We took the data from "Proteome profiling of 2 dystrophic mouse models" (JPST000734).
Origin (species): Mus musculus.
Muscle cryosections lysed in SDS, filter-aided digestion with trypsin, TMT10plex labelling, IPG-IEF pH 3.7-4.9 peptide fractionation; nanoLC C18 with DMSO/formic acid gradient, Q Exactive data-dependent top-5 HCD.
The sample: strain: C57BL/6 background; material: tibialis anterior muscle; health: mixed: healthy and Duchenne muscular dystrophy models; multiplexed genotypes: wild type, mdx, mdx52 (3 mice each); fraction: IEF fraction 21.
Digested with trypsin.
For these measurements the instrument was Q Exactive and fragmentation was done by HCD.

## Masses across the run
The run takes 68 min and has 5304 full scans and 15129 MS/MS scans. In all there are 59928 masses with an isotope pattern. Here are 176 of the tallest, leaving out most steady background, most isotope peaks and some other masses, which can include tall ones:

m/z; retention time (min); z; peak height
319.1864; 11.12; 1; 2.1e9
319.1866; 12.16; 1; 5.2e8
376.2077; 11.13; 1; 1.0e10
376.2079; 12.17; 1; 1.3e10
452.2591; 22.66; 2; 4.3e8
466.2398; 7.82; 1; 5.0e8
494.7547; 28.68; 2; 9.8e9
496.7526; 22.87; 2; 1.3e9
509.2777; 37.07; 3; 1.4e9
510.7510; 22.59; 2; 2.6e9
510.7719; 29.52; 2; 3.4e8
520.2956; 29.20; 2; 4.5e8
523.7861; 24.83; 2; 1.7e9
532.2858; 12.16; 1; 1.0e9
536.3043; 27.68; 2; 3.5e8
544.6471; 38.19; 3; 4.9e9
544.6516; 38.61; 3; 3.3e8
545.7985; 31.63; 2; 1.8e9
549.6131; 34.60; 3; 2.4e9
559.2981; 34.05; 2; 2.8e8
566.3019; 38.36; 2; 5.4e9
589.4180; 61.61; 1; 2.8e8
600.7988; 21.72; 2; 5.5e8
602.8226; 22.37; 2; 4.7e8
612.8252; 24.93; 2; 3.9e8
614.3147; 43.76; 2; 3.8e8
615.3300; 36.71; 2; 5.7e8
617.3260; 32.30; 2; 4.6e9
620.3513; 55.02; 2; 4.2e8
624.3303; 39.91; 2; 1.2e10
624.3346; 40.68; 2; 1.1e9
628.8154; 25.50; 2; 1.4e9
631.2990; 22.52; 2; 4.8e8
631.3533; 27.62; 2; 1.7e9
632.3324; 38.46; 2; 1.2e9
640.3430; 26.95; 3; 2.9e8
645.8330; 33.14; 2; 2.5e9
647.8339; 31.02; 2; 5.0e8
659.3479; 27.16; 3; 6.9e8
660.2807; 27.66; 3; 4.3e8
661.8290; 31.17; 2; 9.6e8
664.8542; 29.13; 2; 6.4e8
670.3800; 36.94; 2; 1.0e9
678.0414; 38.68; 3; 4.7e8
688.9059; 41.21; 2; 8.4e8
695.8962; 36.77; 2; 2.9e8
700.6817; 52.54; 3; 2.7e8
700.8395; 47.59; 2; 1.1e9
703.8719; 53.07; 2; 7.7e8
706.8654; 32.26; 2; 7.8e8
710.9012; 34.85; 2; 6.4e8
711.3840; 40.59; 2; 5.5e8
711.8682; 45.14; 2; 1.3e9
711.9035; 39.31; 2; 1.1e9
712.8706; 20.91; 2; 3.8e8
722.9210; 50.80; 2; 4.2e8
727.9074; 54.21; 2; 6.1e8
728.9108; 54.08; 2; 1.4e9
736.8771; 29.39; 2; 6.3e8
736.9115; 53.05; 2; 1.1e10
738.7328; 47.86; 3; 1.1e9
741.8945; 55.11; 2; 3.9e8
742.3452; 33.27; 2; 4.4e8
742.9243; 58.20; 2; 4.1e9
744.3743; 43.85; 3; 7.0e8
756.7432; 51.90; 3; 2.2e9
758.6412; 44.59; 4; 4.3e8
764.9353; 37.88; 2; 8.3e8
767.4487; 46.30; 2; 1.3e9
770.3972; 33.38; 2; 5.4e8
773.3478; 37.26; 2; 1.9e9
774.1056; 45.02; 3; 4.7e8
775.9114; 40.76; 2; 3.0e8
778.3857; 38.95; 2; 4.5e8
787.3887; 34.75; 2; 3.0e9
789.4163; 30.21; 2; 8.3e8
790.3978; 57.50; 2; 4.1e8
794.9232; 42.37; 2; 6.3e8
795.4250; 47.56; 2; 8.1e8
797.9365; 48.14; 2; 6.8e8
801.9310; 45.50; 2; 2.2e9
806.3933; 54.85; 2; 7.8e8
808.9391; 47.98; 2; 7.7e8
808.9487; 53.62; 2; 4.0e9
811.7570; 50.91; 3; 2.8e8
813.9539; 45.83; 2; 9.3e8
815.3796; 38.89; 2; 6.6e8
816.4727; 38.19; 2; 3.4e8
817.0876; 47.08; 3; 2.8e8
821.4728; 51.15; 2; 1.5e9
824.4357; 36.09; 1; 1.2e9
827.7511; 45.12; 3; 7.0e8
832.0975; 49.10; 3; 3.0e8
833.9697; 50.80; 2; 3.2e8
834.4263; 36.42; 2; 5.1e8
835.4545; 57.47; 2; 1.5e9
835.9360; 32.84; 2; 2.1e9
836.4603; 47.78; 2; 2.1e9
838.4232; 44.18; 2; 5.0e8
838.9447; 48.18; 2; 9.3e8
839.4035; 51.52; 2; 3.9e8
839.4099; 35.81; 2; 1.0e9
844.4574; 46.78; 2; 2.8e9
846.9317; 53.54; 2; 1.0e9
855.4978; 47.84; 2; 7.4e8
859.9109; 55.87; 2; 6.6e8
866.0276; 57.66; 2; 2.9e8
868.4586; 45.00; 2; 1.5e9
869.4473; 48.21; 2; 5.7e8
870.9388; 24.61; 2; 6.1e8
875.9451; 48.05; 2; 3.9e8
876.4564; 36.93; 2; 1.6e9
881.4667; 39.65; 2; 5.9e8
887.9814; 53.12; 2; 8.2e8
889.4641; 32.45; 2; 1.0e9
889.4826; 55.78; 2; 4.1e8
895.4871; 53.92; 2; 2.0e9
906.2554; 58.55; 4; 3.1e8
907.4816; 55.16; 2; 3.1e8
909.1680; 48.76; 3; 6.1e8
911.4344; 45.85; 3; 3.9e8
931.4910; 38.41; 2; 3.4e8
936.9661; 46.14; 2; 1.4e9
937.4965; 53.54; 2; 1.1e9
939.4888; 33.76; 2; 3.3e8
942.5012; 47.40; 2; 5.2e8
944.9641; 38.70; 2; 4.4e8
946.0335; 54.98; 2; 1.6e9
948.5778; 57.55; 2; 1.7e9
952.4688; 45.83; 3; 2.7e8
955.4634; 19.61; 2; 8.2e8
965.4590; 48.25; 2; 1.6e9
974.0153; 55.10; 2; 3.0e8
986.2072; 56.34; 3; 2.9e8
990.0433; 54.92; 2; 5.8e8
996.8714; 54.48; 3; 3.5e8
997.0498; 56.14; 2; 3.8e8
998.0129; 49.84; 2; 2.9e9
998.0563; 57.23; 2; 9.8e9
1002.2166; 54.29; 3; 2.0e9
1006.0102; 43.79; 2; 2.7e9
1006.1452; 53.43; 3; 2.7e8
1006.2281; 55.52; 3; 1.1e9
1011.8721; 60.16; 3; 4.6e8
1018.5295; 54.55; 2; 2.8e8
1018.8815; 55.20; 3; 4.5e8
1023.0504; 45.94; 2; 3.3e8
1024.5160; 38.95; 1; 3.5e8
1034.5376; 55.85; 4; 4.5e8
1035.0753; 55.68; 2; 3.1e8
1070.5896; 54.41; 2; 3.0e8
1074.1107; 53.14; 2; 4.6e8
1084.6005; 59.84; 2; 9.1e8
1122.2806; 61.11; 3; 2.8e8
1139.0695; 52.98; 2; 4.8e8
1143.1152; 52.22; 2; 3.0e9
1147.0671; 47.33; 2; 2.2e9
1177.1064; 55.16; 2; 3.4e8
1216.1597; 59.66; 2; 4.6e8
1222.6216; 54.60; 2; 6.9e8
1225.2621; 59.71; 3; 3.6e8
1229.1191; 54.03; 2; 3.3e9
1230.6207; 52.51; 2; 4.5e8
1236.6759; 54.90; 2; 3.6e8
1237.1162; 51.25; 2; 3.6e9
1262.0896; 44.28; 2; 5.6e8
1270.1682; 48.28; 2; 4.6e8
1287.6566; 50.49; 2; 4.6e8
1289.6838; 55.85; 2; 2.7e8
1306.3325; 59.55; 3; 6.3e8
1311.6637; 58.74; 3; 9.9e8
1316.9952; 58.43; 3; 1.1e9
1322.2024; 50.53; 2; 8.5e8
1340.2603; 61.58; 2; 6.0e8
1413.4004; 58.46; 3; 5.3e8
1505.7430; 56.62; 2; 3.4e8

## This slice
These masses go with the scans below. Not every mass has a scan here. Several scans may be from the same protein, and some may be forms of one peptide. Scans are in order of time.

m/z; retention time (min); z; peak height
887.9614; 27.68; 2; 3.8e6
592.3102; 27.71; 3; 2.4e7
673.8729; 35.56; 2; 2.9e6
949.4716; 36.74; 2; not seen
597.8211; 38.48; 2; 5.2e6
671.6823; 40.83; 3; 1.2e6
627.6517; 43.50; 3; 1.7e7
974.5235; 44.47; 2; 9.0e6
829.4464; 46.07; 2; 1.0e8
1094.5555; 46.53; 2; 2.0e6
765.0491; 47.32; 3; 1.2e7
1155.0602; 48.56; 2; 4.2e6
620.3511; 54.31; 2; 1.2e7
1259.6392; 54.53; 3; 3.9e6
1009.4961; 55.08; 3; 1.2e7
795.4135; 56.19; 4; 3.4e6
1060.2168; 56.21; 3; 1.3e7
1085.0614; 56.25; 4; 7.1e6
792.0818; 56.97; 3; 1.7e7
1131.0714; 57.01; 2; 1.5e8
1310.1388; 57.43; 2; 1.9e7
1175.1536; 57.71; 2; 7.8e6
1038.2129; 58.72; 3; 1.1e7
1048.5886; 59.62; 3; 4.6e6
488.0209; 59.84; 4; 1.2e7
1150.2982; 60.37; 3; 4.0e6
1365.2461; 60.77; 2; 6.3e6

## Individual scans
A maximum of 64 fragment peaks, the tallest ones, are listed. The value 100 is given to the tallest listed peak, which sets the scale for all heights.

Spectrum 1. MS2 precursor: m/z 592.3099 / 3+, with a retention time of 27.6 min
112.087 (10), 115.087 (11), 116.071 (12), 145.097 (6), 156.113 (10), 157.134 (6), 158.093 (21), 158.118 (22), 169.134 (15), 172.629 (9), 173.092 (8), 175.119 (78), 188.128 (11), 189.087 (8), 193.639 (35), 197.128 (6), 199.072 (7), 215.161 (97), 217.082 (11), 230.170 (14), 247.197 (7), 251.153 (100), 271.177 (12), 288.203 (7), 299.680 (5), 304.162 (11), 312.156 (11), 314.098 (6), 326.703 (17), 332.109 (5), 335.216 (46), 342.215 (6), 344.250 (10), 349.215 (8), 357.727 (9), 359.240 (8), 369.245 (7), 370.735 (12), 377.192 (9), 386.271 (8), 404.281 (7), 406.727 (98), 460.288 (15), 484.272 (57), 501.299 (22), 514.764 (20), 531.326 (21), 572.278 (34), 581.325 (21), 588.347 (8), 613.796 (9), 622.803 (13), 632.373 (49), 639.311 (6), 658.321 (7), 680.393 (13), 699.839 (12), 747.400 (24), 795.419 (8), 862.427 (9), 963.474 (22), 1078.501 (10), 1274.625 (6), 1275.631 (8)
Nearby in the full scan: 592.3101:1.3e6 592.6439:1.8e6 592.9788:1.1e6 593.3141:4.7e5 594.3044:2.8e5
Matched peaks: 251.15 -> b2^2 | 406.73 -> b5^2 | 175.12 -> y1 | 484.27 -> b2-NH3 | 632.37 -> y6 | 193.64 -> b1^2 | 572.28 -> b8^2 | 747.40 -> y7 | 501.30 -> b2 | 963.47 -> y9 | 158.09 -> y1-NH3 | 581.33 -> b3-NH3 | 531.33 -> y5 | 514.76 -> b7^2 | 460.29 -> y4 | 169.13 -> internal PV-CO | 230.17 -> intact tag | 680.39 -> b4-NH3 | 622.80 -> b9^2 | 699.84 -> b11-H2O^2 | 271.18 -> y2-NH3 | 217.08 -> internal DT | 312.16 -> internal DPV | 112.09 -> imm. R-NH3 | 1078.50 -> y10 | 862.43 -> y8 | 613.80 -> b9-H2O^2 | 795.42 -> b5-NH3 | 349.22 -> b4^2 | 386.27 -> b1 | 359.24 -> y3 | 1275.63 -> y12 iso1 | 173.09 -> internal TA | 189.09 -> internal DT-CO | 658.32 -> b10^2 | 288.20 -> y2 | 199.07 -> internal DT-H2O | 145.10 -> internal TA-CO | 342.22 -> y3-NH3 | 197.13 -> internal PV | 314.10 -> internal DTD-H2O | 1274.63 -> y12 | 332.11 -> internal DTD | 299.68 -> b3^2
First choice: (tmt)-RDPVDTDDTATALR [99%]
Source protein: Peroxisomal coenzyme A diphosphatase NUDT7 (Nudt7, Q99P30)

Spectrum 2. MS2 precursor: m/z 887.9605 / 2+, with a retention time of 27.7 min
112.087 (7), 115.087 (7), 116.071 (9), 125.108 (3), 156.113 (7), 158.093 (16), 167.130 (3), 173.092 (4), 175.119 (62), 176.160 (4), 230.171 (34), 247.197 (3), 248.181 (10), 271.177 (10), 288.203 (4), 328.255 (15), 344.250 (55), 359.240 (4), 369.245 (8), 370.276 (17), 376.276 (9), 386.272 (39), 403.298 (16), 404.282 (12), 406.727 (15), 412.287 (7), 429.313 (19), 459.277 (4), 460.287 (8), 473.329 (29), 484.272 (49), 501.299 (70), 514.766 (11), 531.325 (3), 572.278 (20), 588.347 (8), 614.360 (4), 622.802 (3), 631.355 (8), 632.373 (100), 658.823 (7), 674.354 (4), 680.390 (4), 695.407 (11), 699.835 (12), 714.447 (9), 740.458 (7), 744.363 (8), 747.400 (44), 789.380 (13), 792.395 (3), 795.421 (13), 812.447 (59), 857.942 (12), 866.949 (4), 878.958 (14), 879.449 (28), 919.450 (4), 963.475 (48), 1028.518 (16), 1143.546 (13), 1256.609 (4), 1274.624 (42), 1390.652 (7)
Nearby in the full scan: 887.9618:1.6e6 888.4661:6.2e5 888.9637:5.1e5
Same neutral mass as scan 1, in a different charge state and at about the same time. Shared peaks include scan 1's y2, y3, y4, y5, y6, y7, y9 and y12.
Matched peaks: 632.37 -> y6 | 501.30 -> b2 | 175.12 -> y1 | 812.45 -> b5 | 484.27 -> b2-NH3 | 963.48 -> y9 | 747.40 -> y7 | 1274.62 -> y12 | 386.27 -> b1 | 230.17 -> intact tag | 879.45 -> parent-NH3^2 | 572.28 -> b8^2 | 158.09 -> y1-NH3 | 1028.52 -> b7 | 878.96 -> parent-H2O^2 | 795.42 -> b5-NH3 | 1143.55 -> b8 | 699.84 -> b11-H2O^2 | 514.77 -> b7^2 | 271.18 -> y2-NH3 | 744.36 -> b12^2 | 460.29 -> y4 | 112.09 -> imm. R-NH3 | 288.20 -> y2 | 680.39 -> b4-NH3 | 614.36 -> y6-H2O | 1256.61 -> y12-H2O | 359.24 -> y3 | 173.09 -> internal TA | 531.33 -> y5 | 622.80 -> b9^2 | 792.40 -> b13-NH3^2
First choice: (tmt)-RDPVDTDDTATALR [99%]
Source protein: Peroxisomal coenzyme A diphosphatase NUDT7 (Nudt7, Q99P30)

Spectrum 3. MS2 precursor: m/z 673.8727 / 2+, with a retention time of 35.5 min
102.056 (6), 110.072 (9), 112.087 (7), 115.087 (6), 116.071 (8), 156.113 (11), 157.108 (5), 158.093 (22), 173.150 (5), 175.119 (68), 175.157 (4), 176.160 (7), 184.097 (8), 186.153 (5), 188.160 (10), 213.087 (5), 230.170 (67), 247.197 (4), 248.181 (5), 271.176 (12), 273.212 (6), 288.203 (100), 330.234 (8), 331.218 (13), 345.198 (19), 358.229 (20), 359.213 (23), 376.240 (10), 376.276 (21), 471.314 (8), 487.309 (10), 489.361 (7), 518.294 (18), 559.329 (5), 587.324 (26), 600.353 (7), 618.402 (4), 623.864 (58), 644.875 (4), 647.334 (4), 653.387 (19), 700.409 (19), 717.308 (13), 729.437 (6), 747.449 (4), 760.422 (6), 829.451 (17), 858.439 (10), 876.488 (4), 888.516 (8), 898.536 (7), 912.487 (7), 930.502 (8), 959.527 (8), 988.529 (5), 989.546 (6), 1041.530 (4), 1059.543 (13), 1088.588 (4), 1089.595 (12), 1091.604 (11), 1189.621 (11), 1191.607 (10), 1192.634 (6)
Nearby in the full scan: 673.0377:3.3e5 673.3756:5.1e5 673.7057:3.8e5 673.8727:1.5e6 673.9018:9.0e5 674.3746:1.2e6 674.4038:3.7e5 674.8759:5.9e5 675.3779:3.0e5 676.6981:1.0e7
Matched peaks: 288.20 -> y2 | 175.12 -> y1 | 230.17 -> intact tag | 587.32 -> b2 | 359.21 -> b1 | 158.09 -> y1-NH3 | 700.41 -> b3 | 518.29 -> y4 | 829.45 -> b4 | 331.22 -> a1 | 1059.54 -> b6 | 271.18 -> y2-NH3 | 930.50 -> b5 | 912.49 -> b5-H2O | 112.09 -> imm. R-NH3 | 760.42 -> y6 | 102.06 -> imm. E | 157.11 -> y1-H2O | 988.53 -> y7 | 559.33 -> a2 | 647.33 -> y5 | 1041.53 -> b6-H2O
First choice: (tmt)-EK(succ)IETELR [90%]
Source protein: 14-3-3 protein zeta/delta (Ywhaz, P63101)

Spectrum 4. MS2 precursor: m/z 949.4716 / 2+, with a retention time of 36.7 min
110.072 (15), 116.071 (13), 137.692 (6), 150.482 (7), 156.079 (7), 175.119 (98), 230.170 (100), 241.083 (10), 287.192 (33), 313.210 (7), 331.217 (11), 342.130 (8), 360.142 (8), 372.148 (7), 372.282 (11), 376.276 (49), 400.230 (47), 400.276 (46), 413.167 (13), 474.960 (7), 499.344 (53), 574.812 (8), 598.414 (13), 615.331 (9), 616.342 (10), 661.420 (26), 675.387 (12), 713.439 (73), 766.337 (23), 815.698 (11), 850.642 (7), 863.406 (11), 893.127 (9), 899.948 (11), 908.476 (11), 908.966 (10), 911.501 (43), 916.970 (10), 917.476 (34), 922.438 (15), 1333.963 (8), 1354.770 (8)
Matched peaks: 230.17 -> intact tag | 175.12 -> y1 | 713.44 -> b5 | 499.34 -> b3 | 400.28 -> b2 | 911.50 -> b7-CH4SO | 917.48 -> parent-CH4SO^2 iso1 | 287.19 -> b1 | 922.44 -> y7 | 598.41 -> b4 | 372.28 -> a2 | 331.22 -> y2 | 916.97 -> parent-CH4SO^2 | 313.21 -> y2-H2O
First choice: (tmt)-GLVVDM(ox)N(deam)GFEEERR via the M+1 peak [90%]
Source protein: Alanine--tRNA ligase, cytoplasmic (Aars1, Q8BGQ7)

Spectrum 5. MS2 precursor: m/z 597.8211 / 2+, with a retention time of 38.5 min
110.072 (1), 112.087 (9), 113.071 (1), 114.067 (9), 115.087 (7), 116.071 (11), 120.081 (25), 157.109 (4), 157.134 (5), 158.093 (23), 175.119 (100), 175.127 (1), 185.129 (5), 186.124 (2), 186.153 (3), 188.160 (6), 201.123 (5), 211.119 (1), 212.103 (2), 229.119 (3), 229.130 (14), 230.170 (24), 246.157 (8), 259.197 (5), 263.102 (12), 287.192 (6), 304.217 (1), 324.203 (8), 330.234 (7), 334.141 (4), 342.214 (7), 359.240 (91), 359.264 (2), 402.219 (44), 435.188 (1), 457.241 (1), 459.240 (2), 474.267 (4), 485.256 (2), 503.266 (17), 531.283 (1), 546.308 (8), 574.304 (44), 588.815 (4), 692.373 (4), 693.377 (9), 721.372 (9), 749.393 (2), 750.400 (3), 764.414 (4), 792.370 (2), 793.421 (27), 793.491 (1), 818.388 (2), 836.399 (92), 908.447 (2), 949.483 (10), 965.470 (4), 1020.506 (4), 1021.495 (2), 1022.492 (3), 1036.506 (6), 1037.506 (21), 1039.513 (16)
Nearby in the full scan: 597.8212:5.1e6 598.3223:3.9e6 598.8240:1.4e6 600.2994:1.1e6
Matched peaks: 175.12 -> y1 | 836.40 -> b6 | 359.24 -> y3 | 402.22 -> b2 | 574.30 -> b4 | 793.42 -> y7 | 120.08 -> imm. F | 230.17 -> intact tag | 158.09 -> y1-NH3 | 503.27 -> b3 | 229.13 -> y2-NH3 | 263.10 -> internal FD | 949.48 -> b7 | 721.37 -> b5 | 693.38 -> a5 | 112.09 -> imm. R-NH3 | 546.31 -> a4 | 246.16 -> y2 | 342.21 -> y3-NH3 | 287.19 -> b1 | 157.13 -> internal LA-CO | 185.13 -> internal LA | 259.20 -> a1 | 201.12 -> internal DL-CO | 588.82 -> parent-H2O^2 | 157.11 -> y1-H2O | 474.27 -> y4 | 334.14 -> internal AFD | 692.37 -> y6 | 229.12 -> internal DL | 908.45 -> y8 | 485.26 -> b3-H2O | 818.39 -> b6-H2O | 435.19 -> internal DTAF | 457.24 -> y4-NH3
First choice: (tmt)-GDTAFDLAR [99%]
Source protein: Cyclin-dependent kinase 4 inhibitor C (Cdkn2c, Q60772)

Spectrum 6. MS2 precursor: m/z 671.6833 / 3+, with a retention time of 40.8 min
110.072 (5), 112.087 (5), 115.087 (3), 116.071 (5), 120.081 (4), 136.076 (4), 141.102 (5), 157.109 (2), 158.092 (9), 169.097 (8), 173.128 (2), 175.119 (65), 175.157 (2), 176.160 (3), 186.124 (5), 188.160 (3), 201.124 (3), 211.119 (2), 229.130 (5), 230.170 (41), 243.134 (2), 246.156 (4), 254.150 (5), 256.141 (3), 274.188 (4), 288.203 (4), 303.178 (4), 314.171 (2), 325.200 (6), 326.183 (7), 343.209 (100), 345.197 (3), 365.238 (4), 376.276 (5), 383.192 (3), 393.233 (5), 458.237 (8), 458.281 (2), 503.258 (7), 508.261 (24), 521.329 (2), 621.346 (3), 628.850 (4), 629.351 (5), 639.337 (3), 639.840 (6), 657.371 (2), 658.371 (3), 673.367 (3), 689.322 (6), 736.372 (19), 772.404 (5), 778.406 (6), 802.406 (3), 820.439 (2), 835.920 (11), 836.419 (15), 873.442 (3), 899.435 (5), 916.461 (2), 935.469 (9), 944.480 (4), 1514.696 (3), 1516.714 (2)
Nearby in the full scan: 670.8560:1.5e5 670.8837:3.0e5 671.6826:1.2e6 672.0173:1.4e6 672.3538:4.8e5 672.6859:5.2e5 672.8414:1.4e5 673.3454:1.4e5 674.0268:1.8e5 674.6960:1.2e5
Matched peaks: no ion series assigned
First choice: unassigned

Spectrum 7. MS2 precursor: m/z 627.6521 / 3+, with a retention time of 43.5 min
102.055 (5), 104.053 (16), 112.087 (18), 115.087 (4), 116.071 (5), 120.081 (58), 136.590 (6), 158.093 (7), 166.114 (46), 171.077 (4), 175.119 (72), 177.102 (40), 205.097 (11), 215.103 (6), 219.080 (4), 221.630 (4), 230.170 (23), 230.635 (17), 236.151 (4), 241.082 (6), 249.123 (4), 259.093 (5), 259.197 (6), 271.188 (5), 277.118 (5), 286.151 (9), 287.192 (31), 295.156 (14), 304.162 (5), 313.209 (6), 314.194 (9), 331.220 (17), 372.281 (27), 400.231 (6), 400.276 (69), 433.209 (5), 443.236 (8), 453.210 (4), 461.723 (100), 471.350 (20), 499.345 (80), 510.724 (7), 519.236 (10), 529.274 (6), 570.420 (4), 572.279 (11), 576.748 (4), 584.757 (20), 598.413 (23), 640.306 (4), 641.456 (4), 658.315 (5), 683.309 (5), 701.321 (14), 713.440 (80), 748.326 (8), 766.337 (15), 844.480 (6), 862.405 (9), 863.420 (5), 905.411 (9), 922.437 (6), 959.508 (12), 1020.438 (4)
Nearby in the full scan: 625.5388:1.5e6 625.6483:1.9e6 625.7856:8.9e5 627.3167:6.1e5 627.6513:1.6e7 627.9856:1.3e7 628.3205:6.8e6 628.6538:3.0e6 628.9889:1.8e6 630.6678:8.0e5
Matched peaks: 461.72 -> y7^2 | 499.35 -> b3 | 713.44 -> b5 | 175.12 -> y1 | 400.28 -> b2 | 120.08 -> imm. F | 166.11 -> y2^2 | 177.10 -> internal GF-CO | 287.19 -> b1 | 372.28 -> a2 | 230.17 -> intact tag | 598.41 -> b4 | 471.35 -> a3 | 584.76 -> y9^2 | 112.09 -> imm. R-NH3 | 230.64 -> y3^2 | 331.22 -> y2 | 104.05 -> imm. M | 701.32 -> y5-NH3 | 295.16 -> y4^2 | 959.51 -> b7 | 205.10 -> internal GF | 572.28 -> y4-NH3 | 519.24 -> y8^2 | 286.15 -> y4-H2O^2 | 314.19 -> y2-NH3 | 905.41 -> y7-NH3 | 443.24 -> y3-NH3 | 158.09 -> y1-NH3 | 510.72 -> y8-NH3^2 | 844.48 -> b6 | 215.10 -> internal VD | 313.21 -> y2-H2O | 922.44 -> y7 | 241.08 -> internal EE-H2O | 259.20 -> a1 | 259.09 -> internal EE | 102.06 -> imm. E | 433.21 -> y6^2 | 277.12 -> internal FE | 221.63 -> y3-H2O^2 | 570.42 -> a4 | 1020.44 -> y8-NH3 | 453.21 -> y7-NH3^2 | 249.12 -> internal FE-CO
First choice: (tmt)-GLVVDMN(deam)GFEEERR [99%]
Source protein: Alanine--tRNA ligase, cytoplasmic (Aars1, Q8BGQ7)

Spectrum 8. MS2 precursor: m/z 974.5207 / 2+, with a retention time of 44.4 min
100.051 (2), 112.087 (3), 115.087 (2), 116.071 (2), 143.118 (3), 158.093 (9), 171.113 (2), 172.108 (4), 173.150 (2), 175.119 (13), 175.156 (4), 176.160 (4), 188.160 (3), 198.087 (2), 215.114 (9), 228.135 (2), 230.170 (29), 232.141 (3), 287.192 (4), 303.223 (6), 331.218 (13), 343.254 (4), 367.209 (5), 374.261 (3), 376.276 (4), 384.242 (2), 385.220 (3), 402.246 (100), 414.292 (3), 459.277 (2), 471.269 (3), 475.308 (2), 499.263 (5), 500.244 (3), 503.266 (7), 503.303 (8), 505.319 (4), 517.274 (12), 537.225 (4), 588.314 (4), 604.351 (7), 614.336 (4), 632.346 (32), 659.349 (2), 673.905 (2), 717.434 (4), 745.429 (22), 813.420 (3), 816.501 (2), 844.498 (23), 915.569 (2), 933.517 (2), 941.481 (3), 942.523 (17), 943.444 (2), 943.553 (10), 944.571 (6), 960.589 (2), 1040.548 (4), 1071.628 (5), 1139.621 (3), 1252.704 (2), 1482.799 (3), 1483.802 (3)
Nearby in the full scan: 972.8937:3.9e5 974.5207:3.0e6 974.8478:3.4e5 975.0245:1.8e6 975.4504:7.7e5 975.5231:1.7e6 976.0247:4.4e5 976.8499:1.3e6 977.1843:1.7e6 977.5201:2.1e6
Matched peaks: 402.25 -> y4 | 632.35 -> b4 | 230.17 -> intact tag | 844.50 -> b6 | 745.43 -> b5 | 942.52 -> parent-CH4SO^2 | 331.22 -> b1 | 175.12 -> y1 | 517.27 -> y5 | 215.11 -> y2-NH3 | 158.09 -> y1-NH3 | 503.30 -> b3 | 604.35 -> a4 | 303.22 -> a1 | 1071.63 -> b8 | 1040.55 -> y11-CH4SO | 614.34 -> b4-H2O | 717.43 -> a5 | 588.31 -> y6 | 385.22 -> y4-NH3 | 500.24 -> y5-NH3 | 1139.62 -> y12-CH4SO | 813.42 -> y9-CH4SO | 374.26 -> a2 | 232.14 -> y2 | 1483.80 -> y15-CH4SO iso1 | 143.12 -> internal GI-CO | 1482.80 -> y15-CH4SO | 112.09 -> imm. R-NH3 | 941.48 -> y10-CH4SO | 659.35 -> y7 | 1252.70 -> y13-CH4SO | 228.14 -> internal VQ | 171.11 -> internal GI | 384.24 -> b2-H2O | 475.31 -> a3 | 816.50 -> a6
First choice: (tmt)-TATEIVVQM(ox)AAAN(deam)GIGR [99%]
Source protein: Phosphoglucomutase-like protein 5 (Pgm5, Q8BZF8)

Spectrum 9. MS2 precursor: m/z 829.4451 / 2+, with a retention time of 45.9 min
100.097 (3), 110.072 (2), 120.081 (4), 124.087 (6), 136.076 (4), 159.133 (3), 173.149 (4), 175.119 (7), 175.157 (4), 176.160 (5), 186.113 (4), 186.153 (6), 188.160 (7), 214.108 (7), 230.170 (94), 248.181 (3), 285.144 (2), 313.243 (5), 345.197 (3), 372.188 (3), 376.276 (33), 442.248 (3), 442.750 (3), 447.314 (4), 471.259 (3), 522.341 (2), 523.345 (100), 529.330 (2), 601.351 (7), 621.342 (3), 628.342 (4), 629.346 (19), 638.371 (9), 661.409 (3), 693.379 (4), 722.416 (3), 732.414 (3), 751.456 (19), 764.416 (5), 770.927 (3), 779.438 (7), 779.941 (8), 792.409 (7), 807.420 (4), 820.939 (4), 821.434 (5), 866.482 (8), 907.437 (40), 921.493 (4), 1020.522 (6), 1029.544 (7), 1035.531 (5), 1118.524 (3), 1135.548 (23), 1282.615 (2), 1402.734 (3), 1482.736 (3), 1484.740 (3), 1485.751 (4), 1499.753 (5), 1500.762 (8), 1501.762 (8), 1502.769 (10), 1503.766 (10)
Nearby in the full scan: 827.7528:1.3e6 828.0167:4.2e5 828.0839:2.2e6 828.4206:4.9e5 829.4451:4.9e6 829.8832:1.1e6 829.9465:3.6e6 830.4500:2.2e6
Matched peaks: 523.35 -> y2 | 230.17 -> intact tag | 907.44 -> b5 | 376.28 -> y1 | 1135.55 -> b7 | 629.35 -> b3 | 751.46 -> y4 | 638.37 -> y3 | 866.48 -> y5 | 601.35 -> a3 | 1029.54 -> y6 | 792.41 -> b4 | 1020.52 -> b6 | 821.43 -> parent-NH3^2 iso1 | 764.42 -> a4 | 820.94 -> parent-NH3^2 | 120.08 -> imm. F | 136.08 -> imm. Y | 621.34 -> y3-NH3 | 1118.52 -> b7-NH3 | 1282.62 -> b8
First choice: (tmt)-NGK(succ)YDLDFK(tmt) [90%]
Source protein: Beta-enolase (Eno3, P21550)

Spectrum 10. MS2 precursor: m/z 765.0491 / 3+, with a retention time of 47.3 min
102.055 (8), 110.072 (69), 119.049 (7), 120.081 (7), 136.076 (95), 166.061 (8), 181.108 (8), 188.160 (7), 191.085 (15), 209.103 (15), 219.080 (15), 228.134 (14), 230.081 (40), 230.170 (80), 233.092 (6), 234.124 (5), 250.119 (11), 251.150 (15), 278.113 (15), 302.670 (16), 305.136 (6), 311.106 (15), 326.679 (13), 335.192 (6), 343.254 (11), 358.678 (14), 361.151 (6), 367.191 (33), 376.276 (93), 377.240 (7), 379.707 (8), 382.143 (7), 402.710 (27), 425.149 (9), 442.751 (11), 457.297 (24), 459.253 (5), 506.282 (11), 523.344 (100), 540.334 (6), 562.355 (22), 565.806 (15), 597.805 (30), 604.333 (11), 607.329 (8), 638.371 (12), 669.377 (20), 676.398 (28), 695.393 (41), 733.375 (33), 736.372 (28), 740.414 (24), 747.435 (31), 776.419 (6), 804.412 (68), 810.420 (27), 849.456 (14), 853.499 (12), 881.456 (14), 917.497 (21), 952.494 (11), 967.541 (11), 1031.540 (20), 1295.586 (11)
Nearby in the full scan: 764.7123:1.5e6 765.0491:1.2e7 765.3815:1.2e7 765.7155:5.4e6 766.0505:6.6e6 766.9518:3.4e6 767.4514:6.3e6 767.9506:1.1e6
Matched peaks: 523.34 -> y2 | 136.08 -> imm. Y | 376.28 -> y1 | 230.17 -> intact tag | 804.41 -> b5 | 695.39 -> y4 | 733.38 -> b4 | 810.42 -> y5 | 457.30 -> b2 | 740.41 -> b5-CH4SO | 917.50 -> b6 | 1031.54 -> b7 | 669.38 -> b4-CH4SO | 219.08 -> internal M(ox)A | 191.09 -> internal M(ox)A-CO | 311.11 -> internal YM(ox) | 278.11 -> internal NY | 228.13 -> internal IN | 881.46 -> y6 | 638.37 -> y3 | 853.50 -> b6-CH4SO | 343.25 -> b1 | 967.54 -> b7-CH4SO | 250.12 -> internal NY-CO | 604.33 -> b3 | 952.49 -> y7 | 425.15 -> internal NYM(ox) | 102.06 -> imm. E | 382.14 -> internal YM(ox)A | 120.08 -> imm. F | 776.42 -> a5 | 540.33 -> b3-CH4SO
First choice: (tmt)-LNM(ox)EAINYM(ox)AADGDFK(tmt) [99%]
Source protein: Galectin-1 (Lgals1, P16045)

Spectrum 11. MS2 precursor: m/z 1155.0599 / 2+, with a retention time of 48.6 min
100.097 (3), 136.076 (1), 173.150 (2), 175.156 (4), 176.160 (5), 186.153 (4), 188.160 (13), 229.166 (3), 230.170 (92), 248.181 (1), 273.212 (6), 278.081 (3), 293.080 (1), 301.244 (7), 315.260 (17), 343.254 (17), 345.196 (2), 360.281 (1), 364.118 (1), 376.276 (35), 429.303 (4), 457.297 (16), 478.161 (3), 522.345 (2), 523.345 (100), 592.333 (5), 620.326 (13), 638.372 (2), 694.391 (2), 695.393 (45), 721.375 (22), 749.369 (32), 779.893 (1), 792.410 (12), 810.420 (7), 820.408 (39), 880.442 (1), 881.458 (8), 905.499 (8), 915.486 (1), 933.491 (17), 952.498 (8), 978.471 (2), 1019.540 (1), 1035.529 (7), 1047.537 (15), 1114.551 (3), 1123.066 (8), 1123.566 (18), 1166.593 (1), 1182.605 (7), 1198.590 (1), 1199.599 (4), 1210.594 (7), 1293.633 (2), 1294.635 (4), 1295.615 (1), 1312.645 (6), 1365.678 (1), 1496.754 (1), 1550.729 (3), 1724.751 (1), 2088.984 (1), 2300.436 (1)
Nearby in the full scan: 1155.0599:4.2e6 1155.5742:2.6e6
Against scan 10, this peptide measures about 15.98 Da heavier. Shared peaks include scan 10's b2, y1, y2, y3, y4, y5, y6 and y7. Shifted by that mass: that scan's b3 to 620.33, b4 to 749.37, b5 to 820.41, b6 to 933.49, b7 to 1047.54.
Matched peaks: 523.35 -> y2 | 230.17 -> intact tag | 695.39 -> y4 | 820.41 -> b5 | 376.28 -> y1 | 749.37 -> b4 | 721.38 -> a4 | 1123.57 -> parent-CH4SO^2 iso1 | 343.25 -> b1 | 933.49 -> b6 | 315.26 -> a1 | 457.30 -> b2 | 1047.54 -> b7 | 620.33 -> b3 | 792.41 -> y5-H2O | 905.50 -> a6 | 952.50 -> y7 | 881.46 -> y6 | 1123.07 -> parent-CH4SO^2 | 810.42 -> y5 | 1035.53 -> y8-CH4SO | 1182.61 -> a8 | 1210.59 -> b8 | 1312.65 -> y10-CH4SO | 592.33 -> a3 | 429.30 -> a2 | 478.16 -> internal NM(diox)EA | 1550.73 -> b12-CH4SO | 278.08 -> internal NM(diox) | 1293.63 -> b9-CH4SO | 638.37 -> y3 | 364.12 -> internal M(diox)EA | 136.08 -> imm. Y | 1019.54 -> a7 | 1496.75 -> y12-CH4SO | 293.08 -> internal M(diox)E | 1198.59 -> y9-CH4SO | 915.49 -> b6-H2O
First choice: (tmt)-LNM(diox)EAINYM(ox)AADGDFK(tmt) [90%]
Source protein: Galectin-1 (Lgals1, P16045)

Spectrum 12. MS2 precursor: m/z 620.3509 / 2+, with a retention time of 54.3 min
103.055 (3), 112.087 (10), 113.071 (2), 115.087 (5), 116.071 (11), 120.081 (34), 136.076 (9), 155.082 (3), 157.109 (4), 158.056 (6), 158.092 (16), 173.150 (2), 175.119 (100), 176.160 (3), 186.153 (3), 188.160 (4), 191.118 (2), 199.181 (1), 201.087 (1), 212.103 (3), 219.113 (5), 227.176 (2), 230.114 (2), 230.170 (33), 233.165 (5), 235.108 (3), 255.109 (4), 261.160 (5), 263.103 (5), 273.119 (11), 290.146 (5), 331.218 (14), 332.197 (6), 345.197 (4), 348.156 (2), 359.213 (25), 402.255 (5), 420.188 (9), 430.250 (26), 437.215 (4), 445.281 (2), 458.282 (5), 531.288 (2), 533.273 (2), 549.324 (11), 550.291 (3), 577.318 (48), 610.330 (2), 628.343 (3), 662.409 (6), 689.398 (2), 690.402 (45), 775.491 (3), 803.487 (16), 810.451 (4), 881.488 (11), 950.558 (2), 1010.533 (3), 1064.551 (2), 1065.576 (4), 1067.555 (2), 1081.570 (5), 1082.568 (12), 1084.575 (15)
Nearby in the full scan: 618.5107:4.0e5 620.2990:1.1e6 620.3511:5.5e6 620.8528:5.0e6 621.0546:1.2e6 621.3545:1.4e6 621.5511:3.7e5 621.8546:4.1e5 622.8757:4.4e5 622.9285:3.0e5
Matched peaks: 175.12 -> y1 | 577.32 -> b3 | 690.40 -> b4 | 120.08 -> imm. F | 230.17 -> intact tag | 430.25 -> b2 | 359.21 -> b1 | 803.49 -> b5 | 158.09 -> y1-NH3 | 331.22 -> a1 | 549.32 -> a3 | 881.49 -> y7 | 273.12 -> y2-NH3 | 112.09 -> imm. R-NH3 | 420.19 -> y3-NH3 | 662.41 -> a4 | 332.20 -> y5^2 | 402.26 -> a2 | 219.11 -> internal AF | 233.17 -> internal FL-CO | 263.10 -> internal FD | 261.16 -> internal FL | 290.15 -> y2 | 1065.58 -> b7 | 157.11 -> y1-H2O | 810.45 -> y6 | 437.22 -> y3 | 235.11 -> internal FD-CO | 775.49 -> a5 | 533.27 -> y4-NH3 | 191.12 -> internal AF-CO | 227.18 -> internal LL | 445.28 -> internal AFLL | 950.56 -> b6 | 199.18 -> internal LL-CO
First choice: (tmt)-EAFLLFDR [99%]
Source protein: Myosin light chain 1/3, skeletal muscle isoform (Myl1, P05977) (or a close relative)

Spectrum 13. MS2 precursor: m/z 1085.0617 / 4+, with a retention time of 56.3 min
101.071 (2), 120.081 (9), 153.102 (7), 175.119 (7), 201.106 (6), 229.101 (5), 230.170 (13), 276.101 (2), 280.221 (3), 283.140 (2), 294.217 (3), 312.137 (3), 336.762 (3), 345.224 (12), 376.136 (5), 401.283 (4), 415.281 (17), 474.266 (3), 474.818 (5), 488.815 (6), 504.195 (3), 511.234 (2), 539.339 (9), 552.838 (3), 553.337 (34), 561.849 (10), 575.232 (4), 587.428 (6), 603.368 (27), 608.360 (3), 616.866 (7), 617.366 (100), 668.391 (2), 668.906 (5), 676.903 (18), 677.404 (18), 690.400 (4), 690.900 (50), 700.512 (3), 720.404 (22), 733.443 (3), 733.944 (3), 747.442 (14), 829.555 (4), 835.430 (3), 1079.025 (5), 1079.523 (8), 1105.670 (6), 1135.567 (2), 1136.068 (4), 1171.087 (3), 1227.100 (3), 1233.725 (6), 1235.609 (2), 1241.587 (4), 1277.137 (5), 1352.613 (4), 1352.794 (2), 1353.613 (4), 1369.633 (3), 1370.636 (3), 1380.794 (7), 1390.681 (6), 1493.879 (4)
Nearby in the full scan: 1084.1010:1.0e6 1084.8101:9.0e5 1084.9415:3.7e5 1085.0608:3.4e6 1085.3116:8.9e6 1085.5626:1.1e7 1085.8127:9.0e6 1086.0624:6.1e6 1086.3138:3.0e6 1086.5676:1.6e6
Matched peaks: 617.37 -> b6^2 | 690.90 -> b7^2 | 553.34 -> b5^2 | 720.40 -> y6 | 415.28 -> b3^2 | 747.44 -> b8^2 | 230.17 -> intact tag | 345.22 -> y3 | 120.08 -> imm. F | 1079.52 -> y17^2 iso1 | 175.12 -> y1 | 1380.79 -> b7 | 488.82 -> b4^2 | 1105.67 -> b5 | 1233.73 -> b6 | 587.43 -> b1 | 376.14 -> internal PM(ox)M | 1079.03 -> y17^2 | 1493.88 -> b8 | 1136.07 -> y18^2 iso1 | 829.56 -> b3 | 1353.61 -> y12-NH3 iso1 | 1352.61 -> y12-NH3 | 575.23 -> internal PM(ox)MQA | 1241.59 -> y11 | 1370.64 -> y12 iso1 | 1369.63 -> y12 | 700.51 -> b2 | 474.27 -> y4 | 504.20 -> internal PM(ox)MQ | 1171.09 -> y19^2 | 835.43 -> y7 | 294.22 -> b1^2 | 608.36 -> b6-H2O^2 | 101.07 -> imm. Q | 1352.79 -> a7 | 1135.57 -> y18^2
First choice: (tmt)-K(tmt)IEFEQFLPM(ox)MQAISNNK(tmt)DQGGYEDFVEGLR [55%]; else (tmt)-K(tmt)IEFEQFLPMM(ox)QAISNNK(tmt)DQGGYEDFVEGLR [40%]
These differ only in where the modification sits.
Source protein: Myosin light chain 1/3, skeletal muscle isoform (Myl1, P05977)

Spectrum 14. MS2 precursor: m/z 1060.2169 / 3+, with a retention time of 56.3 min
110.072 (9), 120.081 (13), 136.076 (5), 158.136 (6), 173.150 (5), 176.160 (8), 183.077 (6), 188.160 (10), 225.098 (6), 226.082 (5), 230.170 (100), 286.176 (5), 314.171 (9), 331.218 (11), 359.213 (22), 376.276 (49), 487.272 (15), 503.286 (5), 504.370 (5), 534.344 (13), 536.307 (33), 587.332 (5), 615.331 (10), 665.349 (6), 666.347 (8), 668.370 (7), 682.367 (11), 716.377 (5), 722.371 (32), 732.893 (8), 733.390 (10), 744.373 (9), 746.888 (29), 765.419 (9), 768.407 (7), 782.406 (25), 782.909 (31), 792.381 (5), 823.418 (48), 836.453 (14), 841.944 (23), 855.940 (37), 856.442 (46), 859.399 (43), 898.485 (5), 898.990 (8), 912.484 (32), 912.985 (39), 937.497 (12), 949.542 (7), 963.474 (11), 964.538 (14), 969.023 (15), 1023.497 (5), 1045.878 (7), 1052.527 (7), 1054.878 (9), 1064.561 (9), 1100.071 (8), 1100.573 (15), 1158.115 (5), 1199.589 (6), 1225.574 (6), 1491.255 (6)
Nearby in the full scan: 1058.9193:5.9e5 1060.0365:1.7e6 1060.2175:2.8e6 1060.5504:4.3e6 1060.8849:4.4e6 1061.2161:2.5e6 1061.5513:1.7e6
Matched peaks: 230.17 -> intact tag | 376.28 -> y1 | 823.42 -> y5 | 856.44 -> b10^2 iso1 | 859.40 -> b5 | 912.99 -> b11^2 iso1 | 855.94 -> b10^2 | 536.31 -> y2 | 912.48 -> b11^2 | 722.37 -> y4 | 782.91 -> b9^2 iso1 | 746.89 -> b8^2 | 782.41 -> b9^2 | 359.21 -> b1 | 1100.57 -> b14^2 iso1 | 969.02 -> b12^2 | 487.27 -> b2 | 120.08 -> imm. F | 682.37 -> b7^2 | 331.22 -> a1 | 615.33 -> b3 | 744.37 -> b4 | 666.35 -> y3 iso1 | 1100.07 -> b14^2 | 665.35 -> y3 | 716.38 -> a4 | 587.33 -> a3
First choice: (tmt)-EQQEDFK(tmt)EAFLLFDRTGEC(cam)K(tmt) via the M+1 peak [90%]
Source protein: Myosin light chain 1/3, skeletal muscle isoform (Myl1, P05977)

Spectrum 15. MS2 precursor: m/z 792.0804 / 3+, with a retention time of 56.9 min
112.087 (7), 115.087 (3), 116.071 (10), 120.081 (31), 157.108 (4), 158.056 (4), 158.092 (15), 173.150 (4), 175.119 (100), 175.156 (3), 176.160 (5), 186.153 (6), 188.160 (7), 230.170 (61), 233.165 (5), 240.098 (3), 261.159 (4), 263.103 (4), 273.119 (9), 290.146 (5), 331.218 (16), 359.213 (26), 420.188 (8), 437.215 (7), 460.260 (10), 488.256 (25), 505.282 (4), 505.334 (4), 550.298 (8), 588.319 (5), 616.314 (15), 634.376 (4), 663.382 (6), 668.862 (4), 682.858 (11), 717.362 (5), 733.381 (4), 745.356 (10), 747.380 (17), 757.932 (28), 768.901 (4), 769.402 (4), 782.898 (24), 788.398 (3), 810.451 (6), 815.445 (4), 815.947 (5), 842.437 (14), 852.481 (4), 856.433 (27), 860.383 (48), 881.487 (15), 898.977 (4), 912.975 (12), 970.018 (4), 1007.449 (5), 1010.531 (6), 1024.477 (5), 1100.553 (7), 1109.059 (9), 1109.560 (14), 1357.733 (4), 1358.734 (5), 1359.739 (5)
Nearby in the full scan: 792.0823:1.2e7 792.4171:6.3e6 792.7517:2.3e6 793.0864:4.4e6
Compared with scan 12, this peptide measures about 1134.53 Da heavier. The peaks in common include that scan's b1, y1, y2, y3, y6 and y7.
Matched peaks: 175.12 -> y1 | 230.17 -> intact tag | 860.38 -> b5 | 120.08 -> imm. F | 757.93 -> y10^2 | 856.43 -> b10^2 | 359.21 -> b1 | 488.26 -> b2 | 782.90 -> b9^2 | 747.38 -> b8^2 | 331.22 -> a1 | 158.09 -> y1-NH3 | 616.31 -> b3 | 881.49 -> y7 | 912.98 -> b11^2 | 682.86 -> b7^2 | 745.36 -> b4 | 460.26 -> a2 | 273.12 -> y2-NH3 | 420.19 -> y3-NH3 | 550.30 -> y4 | 112.09 -> imm. R-NH3 | 437.22 -> y3 | 1010.53 -> y8 | 810.45 -> y6 | 663.38 -> y5 | 717.36 -> a4 | 588.32 -> a3 | 233.17 -> internal FL-CO | 1007.45 -> b6 | 815.95 -> y11^2 iso1 | 290.15 -> y2 | 263.10 -> internal DF | 634.38 -> internal FK(tmt)E | 157.11 -> y1-H2O | 815.45 -> y11^2 | 261.16 -> internal FL | 505.33 -> internal FK(tmt)
First choice: (tmt)-EQ(deam)QEDFK(tmt)EAFLLFDR [98%]
Source protein: Myosin light chain 1/3, skeletal muscle isoform (Myl1, P05977)

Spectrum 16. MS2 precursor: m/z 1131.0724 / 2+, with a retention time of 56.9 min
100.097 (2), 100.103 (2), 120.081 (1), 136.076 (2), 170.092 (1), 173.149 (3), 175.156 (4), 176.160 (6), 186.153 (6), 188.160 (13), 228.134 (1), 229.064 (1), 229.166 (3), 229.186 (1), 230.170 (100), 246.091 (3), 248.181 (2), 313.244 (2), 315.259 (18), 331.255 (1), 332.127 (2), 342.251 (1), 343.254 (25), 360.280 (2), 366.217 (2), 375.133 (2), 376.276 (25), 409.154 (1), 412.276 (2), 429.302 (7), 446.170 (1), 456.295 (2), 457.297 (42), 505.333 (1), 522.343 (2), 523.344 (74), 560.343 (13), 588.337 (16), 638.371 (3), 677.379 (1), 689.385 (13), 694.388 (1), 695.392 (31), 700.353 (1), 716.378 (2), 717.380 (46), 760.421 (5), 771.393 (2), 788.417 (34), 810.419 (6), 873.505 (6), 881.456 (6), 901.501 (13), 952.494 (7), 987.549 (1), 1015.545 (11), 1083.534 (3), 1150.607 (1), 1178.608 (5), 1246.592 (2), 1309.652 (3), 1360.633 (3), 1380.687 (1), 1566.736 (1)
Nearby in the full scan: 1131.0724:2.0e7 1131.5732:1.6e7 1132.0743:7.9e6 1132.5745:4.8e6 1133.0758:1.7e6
Against scan 10, the neutral mass is about 32.00 Da lighter. Recurring here: scan 10's b2, y1, y2, y3, y4, y5, y6 and y7.
Matched peaks: 230.17 -> intact tag | 523.34 -> y2 | 717.38 -> b4 | 457.30 -> b2 | 788.42 -> b5 | 695.39 -> y4 | 376.28 -> y1 | 343.25 -> b1 | 315.26 -> a1 | 588.34 -> b3 | 689.39 -> a4 | 901.50 -> b6 | 560.34 -> a3 | 1015.55 -> b7 | 429.30 -> a2 | 952.49 -> y7 | 873.51 -> a6 | 810.42 -> y5 | 881.46 -> y6 | 760.42 -> a5 | 1178.61 -> b8 | 1360.63 -> y10 | 1083.53 -> y8 | 246.09 -> internal NM | 638.37 -> y3 | 1309.65 -> b9 | 136.08 -> imm. Y | 771.39 -> b5-NH3 | 1246.59 -> y9 | 332.13 -> internal MEA | 375.13 -> internal NME | 409.15 -> internal NYM | 677.38 -> y4-H2O | 120.08 -> imm. F | 700.35 -> b4-NH3 | 1380.69 -> b10 | 505.33 -> y2-H2O | 228.13 -> internal IN | 987.55 -> a7 | 1150.61 -> a8 | 446.17 -> internal NMEA | 1566.74 -> b12
First choice: (tmt)-LNMEAINYMAADGDFK(tmt) [99%]
Source protein: Galectin-1 (Lgals1, P16045)

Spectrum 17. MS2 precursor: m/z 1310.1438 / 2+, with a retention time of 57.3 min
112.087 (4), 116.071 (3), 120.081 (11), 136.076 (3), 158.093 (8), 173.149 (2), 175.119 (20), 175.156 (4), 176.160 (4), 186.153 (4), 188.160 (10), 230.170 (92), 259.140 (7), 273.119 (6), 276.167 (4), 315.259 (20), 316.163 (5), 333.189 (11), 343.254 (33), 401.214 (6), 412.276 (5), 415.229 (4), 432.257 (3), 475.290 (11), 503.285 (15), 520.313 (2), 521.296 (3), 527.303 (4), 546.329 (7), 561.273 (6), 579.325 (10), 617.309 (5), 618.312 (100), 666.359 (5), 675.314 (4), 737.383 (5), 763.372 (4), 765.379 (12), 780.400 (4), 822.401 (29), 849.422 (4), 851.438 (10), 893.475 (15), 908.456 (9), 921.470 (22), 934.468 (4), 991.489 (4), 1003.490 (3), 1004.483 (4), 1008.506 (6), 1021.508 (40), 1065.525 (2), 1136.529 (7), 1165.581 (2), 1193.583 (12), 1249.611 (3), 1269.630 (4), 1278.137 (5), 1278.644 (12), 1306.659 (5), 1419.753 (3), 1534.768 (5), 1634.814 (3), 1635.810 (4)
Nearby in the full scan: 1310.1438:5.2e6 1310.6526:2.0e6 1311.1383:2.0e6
Matched peaks: 618.31 -> b3 | 230.17 -> intact tag | 1021.51 -> y10-CH4SO | 343.25 -> b1 | 822.40 -> b5 | 921.47 -> b6 | 175.12 -> y1 | 315.26 -> a1 | 893.48 -> a6 | 503.29 -> b2 | 1278.64 -> parent-CH4SO^2 iso1 | 765.38 -> b4 | 1193.58 -> b9 | 475.29 -> a2 | 120.08 -> imm. F | 333.19 -> y3 | 579.33 -> y5 | 851.44 -> y8 | 158.09 -> y1-NH3 | 259.14 -> y2-NH3 | 1136.53 -> y11-CH4SO | 273.12 -> internal SGQ | 1008.51 -> b7 | 1278.14 -> parent-CH4SO^2 | 316.16 -> y3-NH3 | 1306.66 -> b10 | 737.38 -> a4 | 666.36 -> y6 | 1534.77 -> b12 | 1635.81 -> y16-CH4SO iso1 | 112.09 -> imm. R-NH3 | 780.40 -> y7 | 934.47 -> y9-CH4SO | 415.23 -> y4-NH3 | 763.37 -> y7-NH3 | 276.17 -> y2 | 1419.75 -> b11 | 432.26 -> y4 | 1249.61 -> y12-CH4SO | 1634.81 -> y16-CH4SO | 1065.53 -> b8 | 1165.58 -> a9
First choice: (tmt)-LC(cam)DFGVSGQLIDSM(ox)ANSFVGTR [99%]
Source protein: Dual specificity mitogen-activated protein kinase kinase 1 (Map2k1, P31938) (or a close relative)

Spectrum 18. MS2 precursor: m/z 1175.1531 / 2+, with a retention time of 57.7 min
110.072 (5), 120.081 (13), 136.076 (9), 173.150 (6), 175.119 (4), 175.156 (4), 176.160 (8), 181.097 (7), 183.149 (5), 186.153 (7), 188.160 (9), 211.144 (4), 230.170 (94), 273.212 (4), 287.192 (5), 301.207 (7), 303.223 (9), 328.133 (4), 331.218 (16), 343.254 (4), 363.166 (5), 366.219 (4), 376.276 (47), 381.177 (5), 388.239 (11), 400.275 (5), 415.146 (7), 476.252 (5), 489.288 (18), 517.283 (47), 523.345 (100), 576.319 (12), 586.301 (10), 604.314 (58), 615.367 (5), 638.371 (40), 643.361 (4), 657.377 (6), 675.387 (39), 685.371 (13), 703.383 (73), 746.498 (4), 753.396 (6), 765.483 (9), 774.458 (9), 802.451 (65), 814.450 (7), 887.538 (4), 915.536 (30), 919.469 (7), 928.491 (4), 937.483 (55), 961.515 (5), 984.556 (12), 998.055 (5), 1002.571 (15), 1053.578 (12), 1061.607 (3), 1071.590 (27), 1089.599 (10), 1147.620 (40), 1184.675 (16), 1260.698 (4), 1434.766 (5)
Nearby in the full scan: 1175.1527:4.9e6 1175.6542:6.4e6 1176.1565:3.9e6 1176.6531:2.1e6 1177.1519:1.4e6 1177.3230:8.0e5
Matched peaks: 523.35 -> y2 | 230.17 -> intact tag | 703.38 -> b5 | 802.45 -> b6 | 604.31 -> b4 | 937.48 -> y6 | 376.28 -> y1 | 517.28 -> b3 | 638.37 -> y3 | 1147.62 -> y8 | 675.39 -> a5 | 915.54 -> b7 | 1071.59 -> b9-H2O | 489.29 -> a3 | 331.22 -> b1 | 1184.68 -> b10-H2O | 1002.57 -> b8 | 685.37 -> b5-H2O | 120.08 -> imm. F | 984.56 -> b8-H2O | 576.32 -> a4 | 388.24 -> b2 | 1089.60 -> b9 | 586.30 -> b4-H2O | 774.46 -> a6 | 303.22 -> a1 | 415.15 -> internal PSDD | 919.47 -> y6-H2O | 753.40 -> y4 | 1434.77 -> y11 | 183.15 -> internal IP-CO | 211.14 -> internal IP | 1260.70 -> y9 | 887.54 -> a7 | 1061.61 -> a9
First choice: (tmt)-TGESVVLSSIPLPSDDFK(tmt) [99%]
Source protein: Palmdelphin (Palmd, Q9JHU2)

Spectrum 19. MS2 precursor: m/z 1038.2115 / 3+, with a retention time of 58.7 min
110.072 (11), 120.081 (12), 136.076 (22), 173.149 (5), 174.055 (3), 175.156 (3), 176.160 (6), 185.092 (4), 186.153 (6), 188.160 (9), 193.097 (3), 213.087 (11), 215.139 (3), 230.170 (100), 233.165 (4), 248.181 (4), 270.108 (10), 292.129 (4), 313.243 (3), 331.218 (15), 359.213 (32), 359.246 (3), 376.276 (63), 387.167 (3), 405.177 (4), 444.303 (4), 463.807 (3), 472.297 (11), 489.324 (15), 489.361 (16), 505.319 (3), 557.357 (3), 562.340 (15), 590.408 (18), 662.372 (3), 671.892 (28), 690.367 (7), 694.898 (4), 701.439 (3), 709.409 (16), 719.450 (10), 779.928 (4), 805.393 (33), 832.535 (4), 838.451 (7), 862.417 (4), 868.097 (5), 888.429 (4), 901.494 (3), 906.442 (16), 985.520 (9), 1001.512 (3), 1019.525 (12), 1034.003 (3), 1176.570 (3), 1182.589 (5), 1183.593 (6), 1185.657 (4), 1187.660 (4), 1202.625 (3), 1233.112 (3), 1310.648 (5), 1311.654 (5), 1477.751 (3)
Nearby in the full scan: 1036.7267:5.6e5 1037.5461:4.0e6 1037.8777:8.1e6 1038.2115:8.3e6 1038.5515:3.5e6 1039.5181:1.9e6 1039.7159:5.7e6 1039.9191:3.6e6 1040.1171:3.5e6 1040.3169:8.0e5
Matched peaks: no ion series assigned
First choice: unassigned

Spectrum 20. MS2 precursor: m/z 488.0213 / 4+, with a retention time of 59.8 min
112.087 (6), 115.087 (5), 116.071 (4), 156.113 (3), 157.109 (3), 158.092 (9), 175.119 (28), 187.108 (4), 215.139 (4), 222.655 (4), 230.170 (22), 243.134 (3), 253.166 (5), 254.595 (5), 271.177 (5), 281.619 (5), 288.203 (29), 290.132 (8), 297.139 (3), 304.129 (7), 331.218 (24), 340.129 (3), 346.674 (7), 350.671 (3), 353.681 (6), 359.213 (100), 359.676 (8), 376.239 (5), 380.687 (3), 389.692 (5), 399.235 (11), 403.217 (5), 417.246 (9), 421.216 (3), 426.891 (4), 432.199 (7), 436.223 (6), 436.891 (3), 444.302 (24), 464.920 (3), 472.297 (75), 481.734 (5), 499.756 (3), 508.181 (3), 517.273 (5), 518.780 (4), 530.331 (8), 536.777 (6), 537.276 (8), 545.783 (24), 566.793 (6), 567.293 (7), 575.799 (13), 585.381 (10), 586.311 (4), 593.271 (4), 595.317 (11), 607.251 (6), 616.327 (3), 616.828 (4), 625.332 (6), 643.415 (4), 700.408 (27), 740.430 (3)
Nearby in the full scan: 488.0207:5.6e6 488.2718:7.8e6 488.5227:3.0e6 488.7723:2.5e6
Matched peaks: no ion series assigned
First choice: no confident match

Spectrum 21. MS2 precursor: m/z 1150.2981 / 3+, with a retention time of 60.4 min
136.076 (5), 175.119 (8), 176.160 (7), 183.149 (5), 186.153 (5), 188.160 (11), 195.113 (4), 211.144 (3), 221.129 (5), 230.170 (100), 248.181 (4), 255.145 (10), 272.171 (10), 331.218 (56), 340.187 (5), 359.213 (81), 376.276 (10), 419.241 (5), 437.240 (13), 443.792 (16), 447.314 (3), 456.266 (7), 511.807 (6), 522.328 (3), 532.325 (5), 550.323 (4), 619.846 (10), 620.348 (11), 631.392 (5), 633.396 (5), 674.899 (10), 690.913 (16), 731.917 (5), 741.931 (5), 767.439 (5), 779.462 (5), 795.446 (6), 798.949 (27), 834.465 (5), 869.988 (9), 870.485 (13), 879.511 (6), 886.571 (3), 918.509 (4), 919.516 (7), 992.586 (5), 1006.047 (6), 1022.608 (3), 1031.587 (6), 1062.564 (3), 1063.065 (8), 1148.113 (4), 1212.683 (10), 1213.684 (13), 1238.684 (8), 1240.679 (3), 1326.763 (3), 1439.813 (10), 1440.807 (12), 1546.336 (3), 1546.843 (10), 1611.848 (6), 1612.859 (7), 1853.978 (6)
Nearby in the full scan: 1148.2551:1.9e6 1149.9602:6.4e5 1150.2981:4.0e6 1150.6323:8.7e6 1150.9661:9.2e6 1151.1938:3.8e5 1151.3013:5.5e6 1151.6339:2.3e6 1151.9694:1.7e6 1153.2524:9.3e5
Matched peaks: 230.17 -> intact tag | 359.21 -> b1 | 331.22 -> a1 | 798.95 -> b10^2 | 690.91 -> b8^2 | 437.24 -> internal PPLE | 870.49 -> b12^2 iso1 | 1213.68 -> y10 iso1 | 1440.81 -> y12 iso1 | 1212.68 -> y10 | 272.17 -> y2 | 1439.81 -> y12 | 255.15 -> y2-NH3 | 869.99 -> b12^2 | 175.12 -> y1 | 1612.86 -> y14 iso1 | 456.27 -> b2 | 919.52 -> b13^2 | 879.51 -> y7 | 795.45 -> b5 | 1611.85 -> y14 | 340.19 -> internal PLE | 136.08 -> imm. Y | 419.24 -> y3 | 631.39 -> y5 | 183.15 -> internal PL-CO | 532.33 -> y4 | 633.40 -> b7^2 | 834.47 -> b11^2 | 992.59 -> y8 | 195.11 -> internal PP | 550.32 -> internal PPLEL | 211.14 -> internal PL | 1062.56 -> b16^2
First choice: (tmt)-EPPLELK(tmt)DTDAAVGDNIGYITFVLFPR [99%]
Source protein: Actin-related protein 2/3 complex subunit 2 (Arpc2, Q9CVB6)

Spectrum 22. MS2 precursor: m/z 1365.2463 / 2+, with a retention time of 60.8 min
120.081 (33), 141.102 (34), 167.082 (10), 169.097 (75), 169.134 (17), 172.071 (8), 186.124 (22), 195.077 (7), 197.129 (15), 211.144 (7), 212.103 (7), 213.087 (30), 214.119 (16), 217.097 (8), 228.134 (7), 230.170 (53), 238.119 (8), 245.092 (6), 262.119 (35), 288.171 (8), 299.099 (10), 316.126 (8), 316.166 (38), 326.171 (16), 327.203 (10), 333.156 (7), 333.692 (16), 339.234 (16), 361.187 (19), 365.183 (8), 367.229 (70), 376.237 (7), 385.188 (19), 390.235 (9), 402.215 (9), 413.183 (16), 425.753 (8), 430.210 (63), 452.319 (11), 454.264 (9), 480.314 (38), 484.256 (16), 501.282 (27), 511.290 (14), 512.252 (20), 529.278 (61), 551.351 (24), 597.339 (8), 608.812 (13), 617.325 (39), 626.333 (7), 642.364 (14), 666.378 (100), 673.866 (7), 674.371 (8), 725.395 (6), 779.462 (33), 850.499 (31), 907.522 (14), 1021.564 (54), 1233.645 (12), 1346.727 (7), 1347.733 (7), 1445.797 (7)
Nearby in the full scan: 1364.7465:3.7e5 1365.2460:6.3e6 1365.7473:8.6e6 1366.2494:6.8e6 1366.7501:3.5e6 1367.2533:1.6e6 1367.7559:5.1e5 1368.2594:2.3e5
Matched peaks: 666.38 -> b4 | 367.23 -> b1 | 430.21 -> internal PAFN | 529.28 -> internal PAFNV | 1021.56 -> b8 | 230.17 -> intact tag | 480.31 -> b2 | 316.17 -> internal PAF | 120.08 -> imm. F | 779.46 -> b5 | 850.50 -> b6 | 551.35 -> b3 | 361.19 -> internal FNV | 326.17 -> internal PDL | 339.23 -> a1 | 907.52 -> b7 | 642.36 -> internal PAFNVI | 1233.65 -> b10 | 452.32 -> a2 | 327.20 -> internal NVI | 316.13 -> y4-H2O | 333.16 -> internal AFN | 1347.73 -> b11 iso1 | 1445.80 -> b12 | 626.33 -> internal PVPAFN | 1346.73 -> b11
First choice: (tmt)-HIADLAGNPDLVLPVPAFNVINGGS [90%]
Source protein: Beta-enolase (Eno3, P21550)

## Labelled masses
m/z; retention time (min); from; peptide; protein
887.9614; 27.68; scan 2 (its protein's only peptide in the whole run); (tmt)-RDPVDTDDTATALR; Nudt7 (rests on one peptide)
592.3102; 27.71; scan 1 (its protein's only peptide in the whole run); (tmt)-RDPVDTDDTATALR; Nudt7 (rests on one peptide)
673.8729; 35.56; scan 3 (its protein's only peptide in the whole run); (tmt)-EK(succ)IETELR; Ywhaz (rests on one peptide)
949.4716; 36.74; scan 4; (tmt)-GLVVDM(ox)N(deam)GFEEERR via the M+1 peak; Aars1
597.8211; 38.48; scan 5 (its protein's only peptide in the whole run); (tmt)-GDTAFDLAR; Cdkn2c (rests on one peptide)
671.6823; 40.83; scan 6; unassigned; -
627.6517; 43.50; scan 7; (tmt)-GLVVDMN(deam)GFEEERR; Aars1
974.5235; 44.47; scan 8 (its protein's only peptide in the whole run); (tmt)-TATEIVVQM(ox)AAAN(deam)GIGR; Pgm5 (rests on one peptide)
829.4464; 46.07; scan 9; (tmt)-NGK(succ)YDLDFK(tmt); Eno3
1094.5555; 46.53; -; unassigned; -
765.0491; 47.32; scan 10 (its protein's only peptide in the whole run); (tmt)-LNM(ox)EAINYM(ox)AADGDFK(tmt); Lgals1 (rests on one peptide)
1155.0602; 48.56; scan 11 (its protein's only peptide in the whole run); (tmt)-LNM(diox)EAINYM(ox)AADGDFK(tmt); Lgals1 (rests on one peptide)
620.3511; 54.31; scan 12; (tmt)-EAFLLFDR; Myl1 (or a close relative)
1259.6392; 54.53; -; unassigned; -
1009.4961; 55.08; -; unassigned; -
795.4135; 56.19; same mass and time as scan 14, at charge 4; (tmt)-EQQEDFK(tmt)EAFLLFDRTGEC(cam)K(tmt) via the M+1 peak; Myl1
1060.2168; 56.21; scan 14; (tmt)-EQQEDFK(tmt)EAFLLFDRTGEC(cam)K(tmt) via the M+1 peak; Myl1
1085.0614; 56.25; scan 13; (tmt)-K(tmt)IEFEQFLPM(ox)MQAISNNK(tmt)DQGGYEDFVEGLR (site uncertain); Myl1
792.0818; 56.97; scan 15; (tmt)-EQ(deam)QEDFK(tmt)EAFLLFDR; Myl1
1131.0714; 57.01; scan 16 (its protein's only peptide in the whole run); (tmt)-LNMEAINYMAADGDFK(tmt); Lgals1 (rests on one peptide)
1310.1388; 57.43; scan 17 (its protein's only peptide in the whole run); (tmt)-LC(cam)DFGVSGQLIDSM(ox)ANSFVGTR; Map2k1 (or a close relative) (rests on one peptide)
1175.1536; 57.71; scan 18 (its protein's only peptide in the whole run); (tmt)-TGESVVLSSIPLPSDDFK(tmt); Palmd (rests on one peptide)
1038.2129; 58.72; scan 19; unassigned; -
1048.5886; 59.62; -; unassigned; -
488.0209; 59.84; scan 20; unassigned; -
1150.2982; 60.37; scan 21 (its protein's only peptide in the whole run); (tmt)-EPPLELK(tmt)DTDAAVGDNIGYITFVLFPR; Arpc2 (rests on one peptide)
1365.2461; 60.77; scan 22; (tmt)-HIADLAGNPDLVLPVPAFNVINGGS; Eno3

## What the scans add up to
- Scans 9 and 22: 2 peptides of Beta-enolase (Eno3, P21550). These scans cover residues 133-157 and 254-262 of its 434 residues.
- Scans 12, 13, 14 and 15: 4 peptides of Myosin light chain 1/3, skeletal muscle isoform (Myl1, P05977). These scans cover residues 44-63 and 101-131 of its 188 residues. 1 of the peptides could also come from a close relative.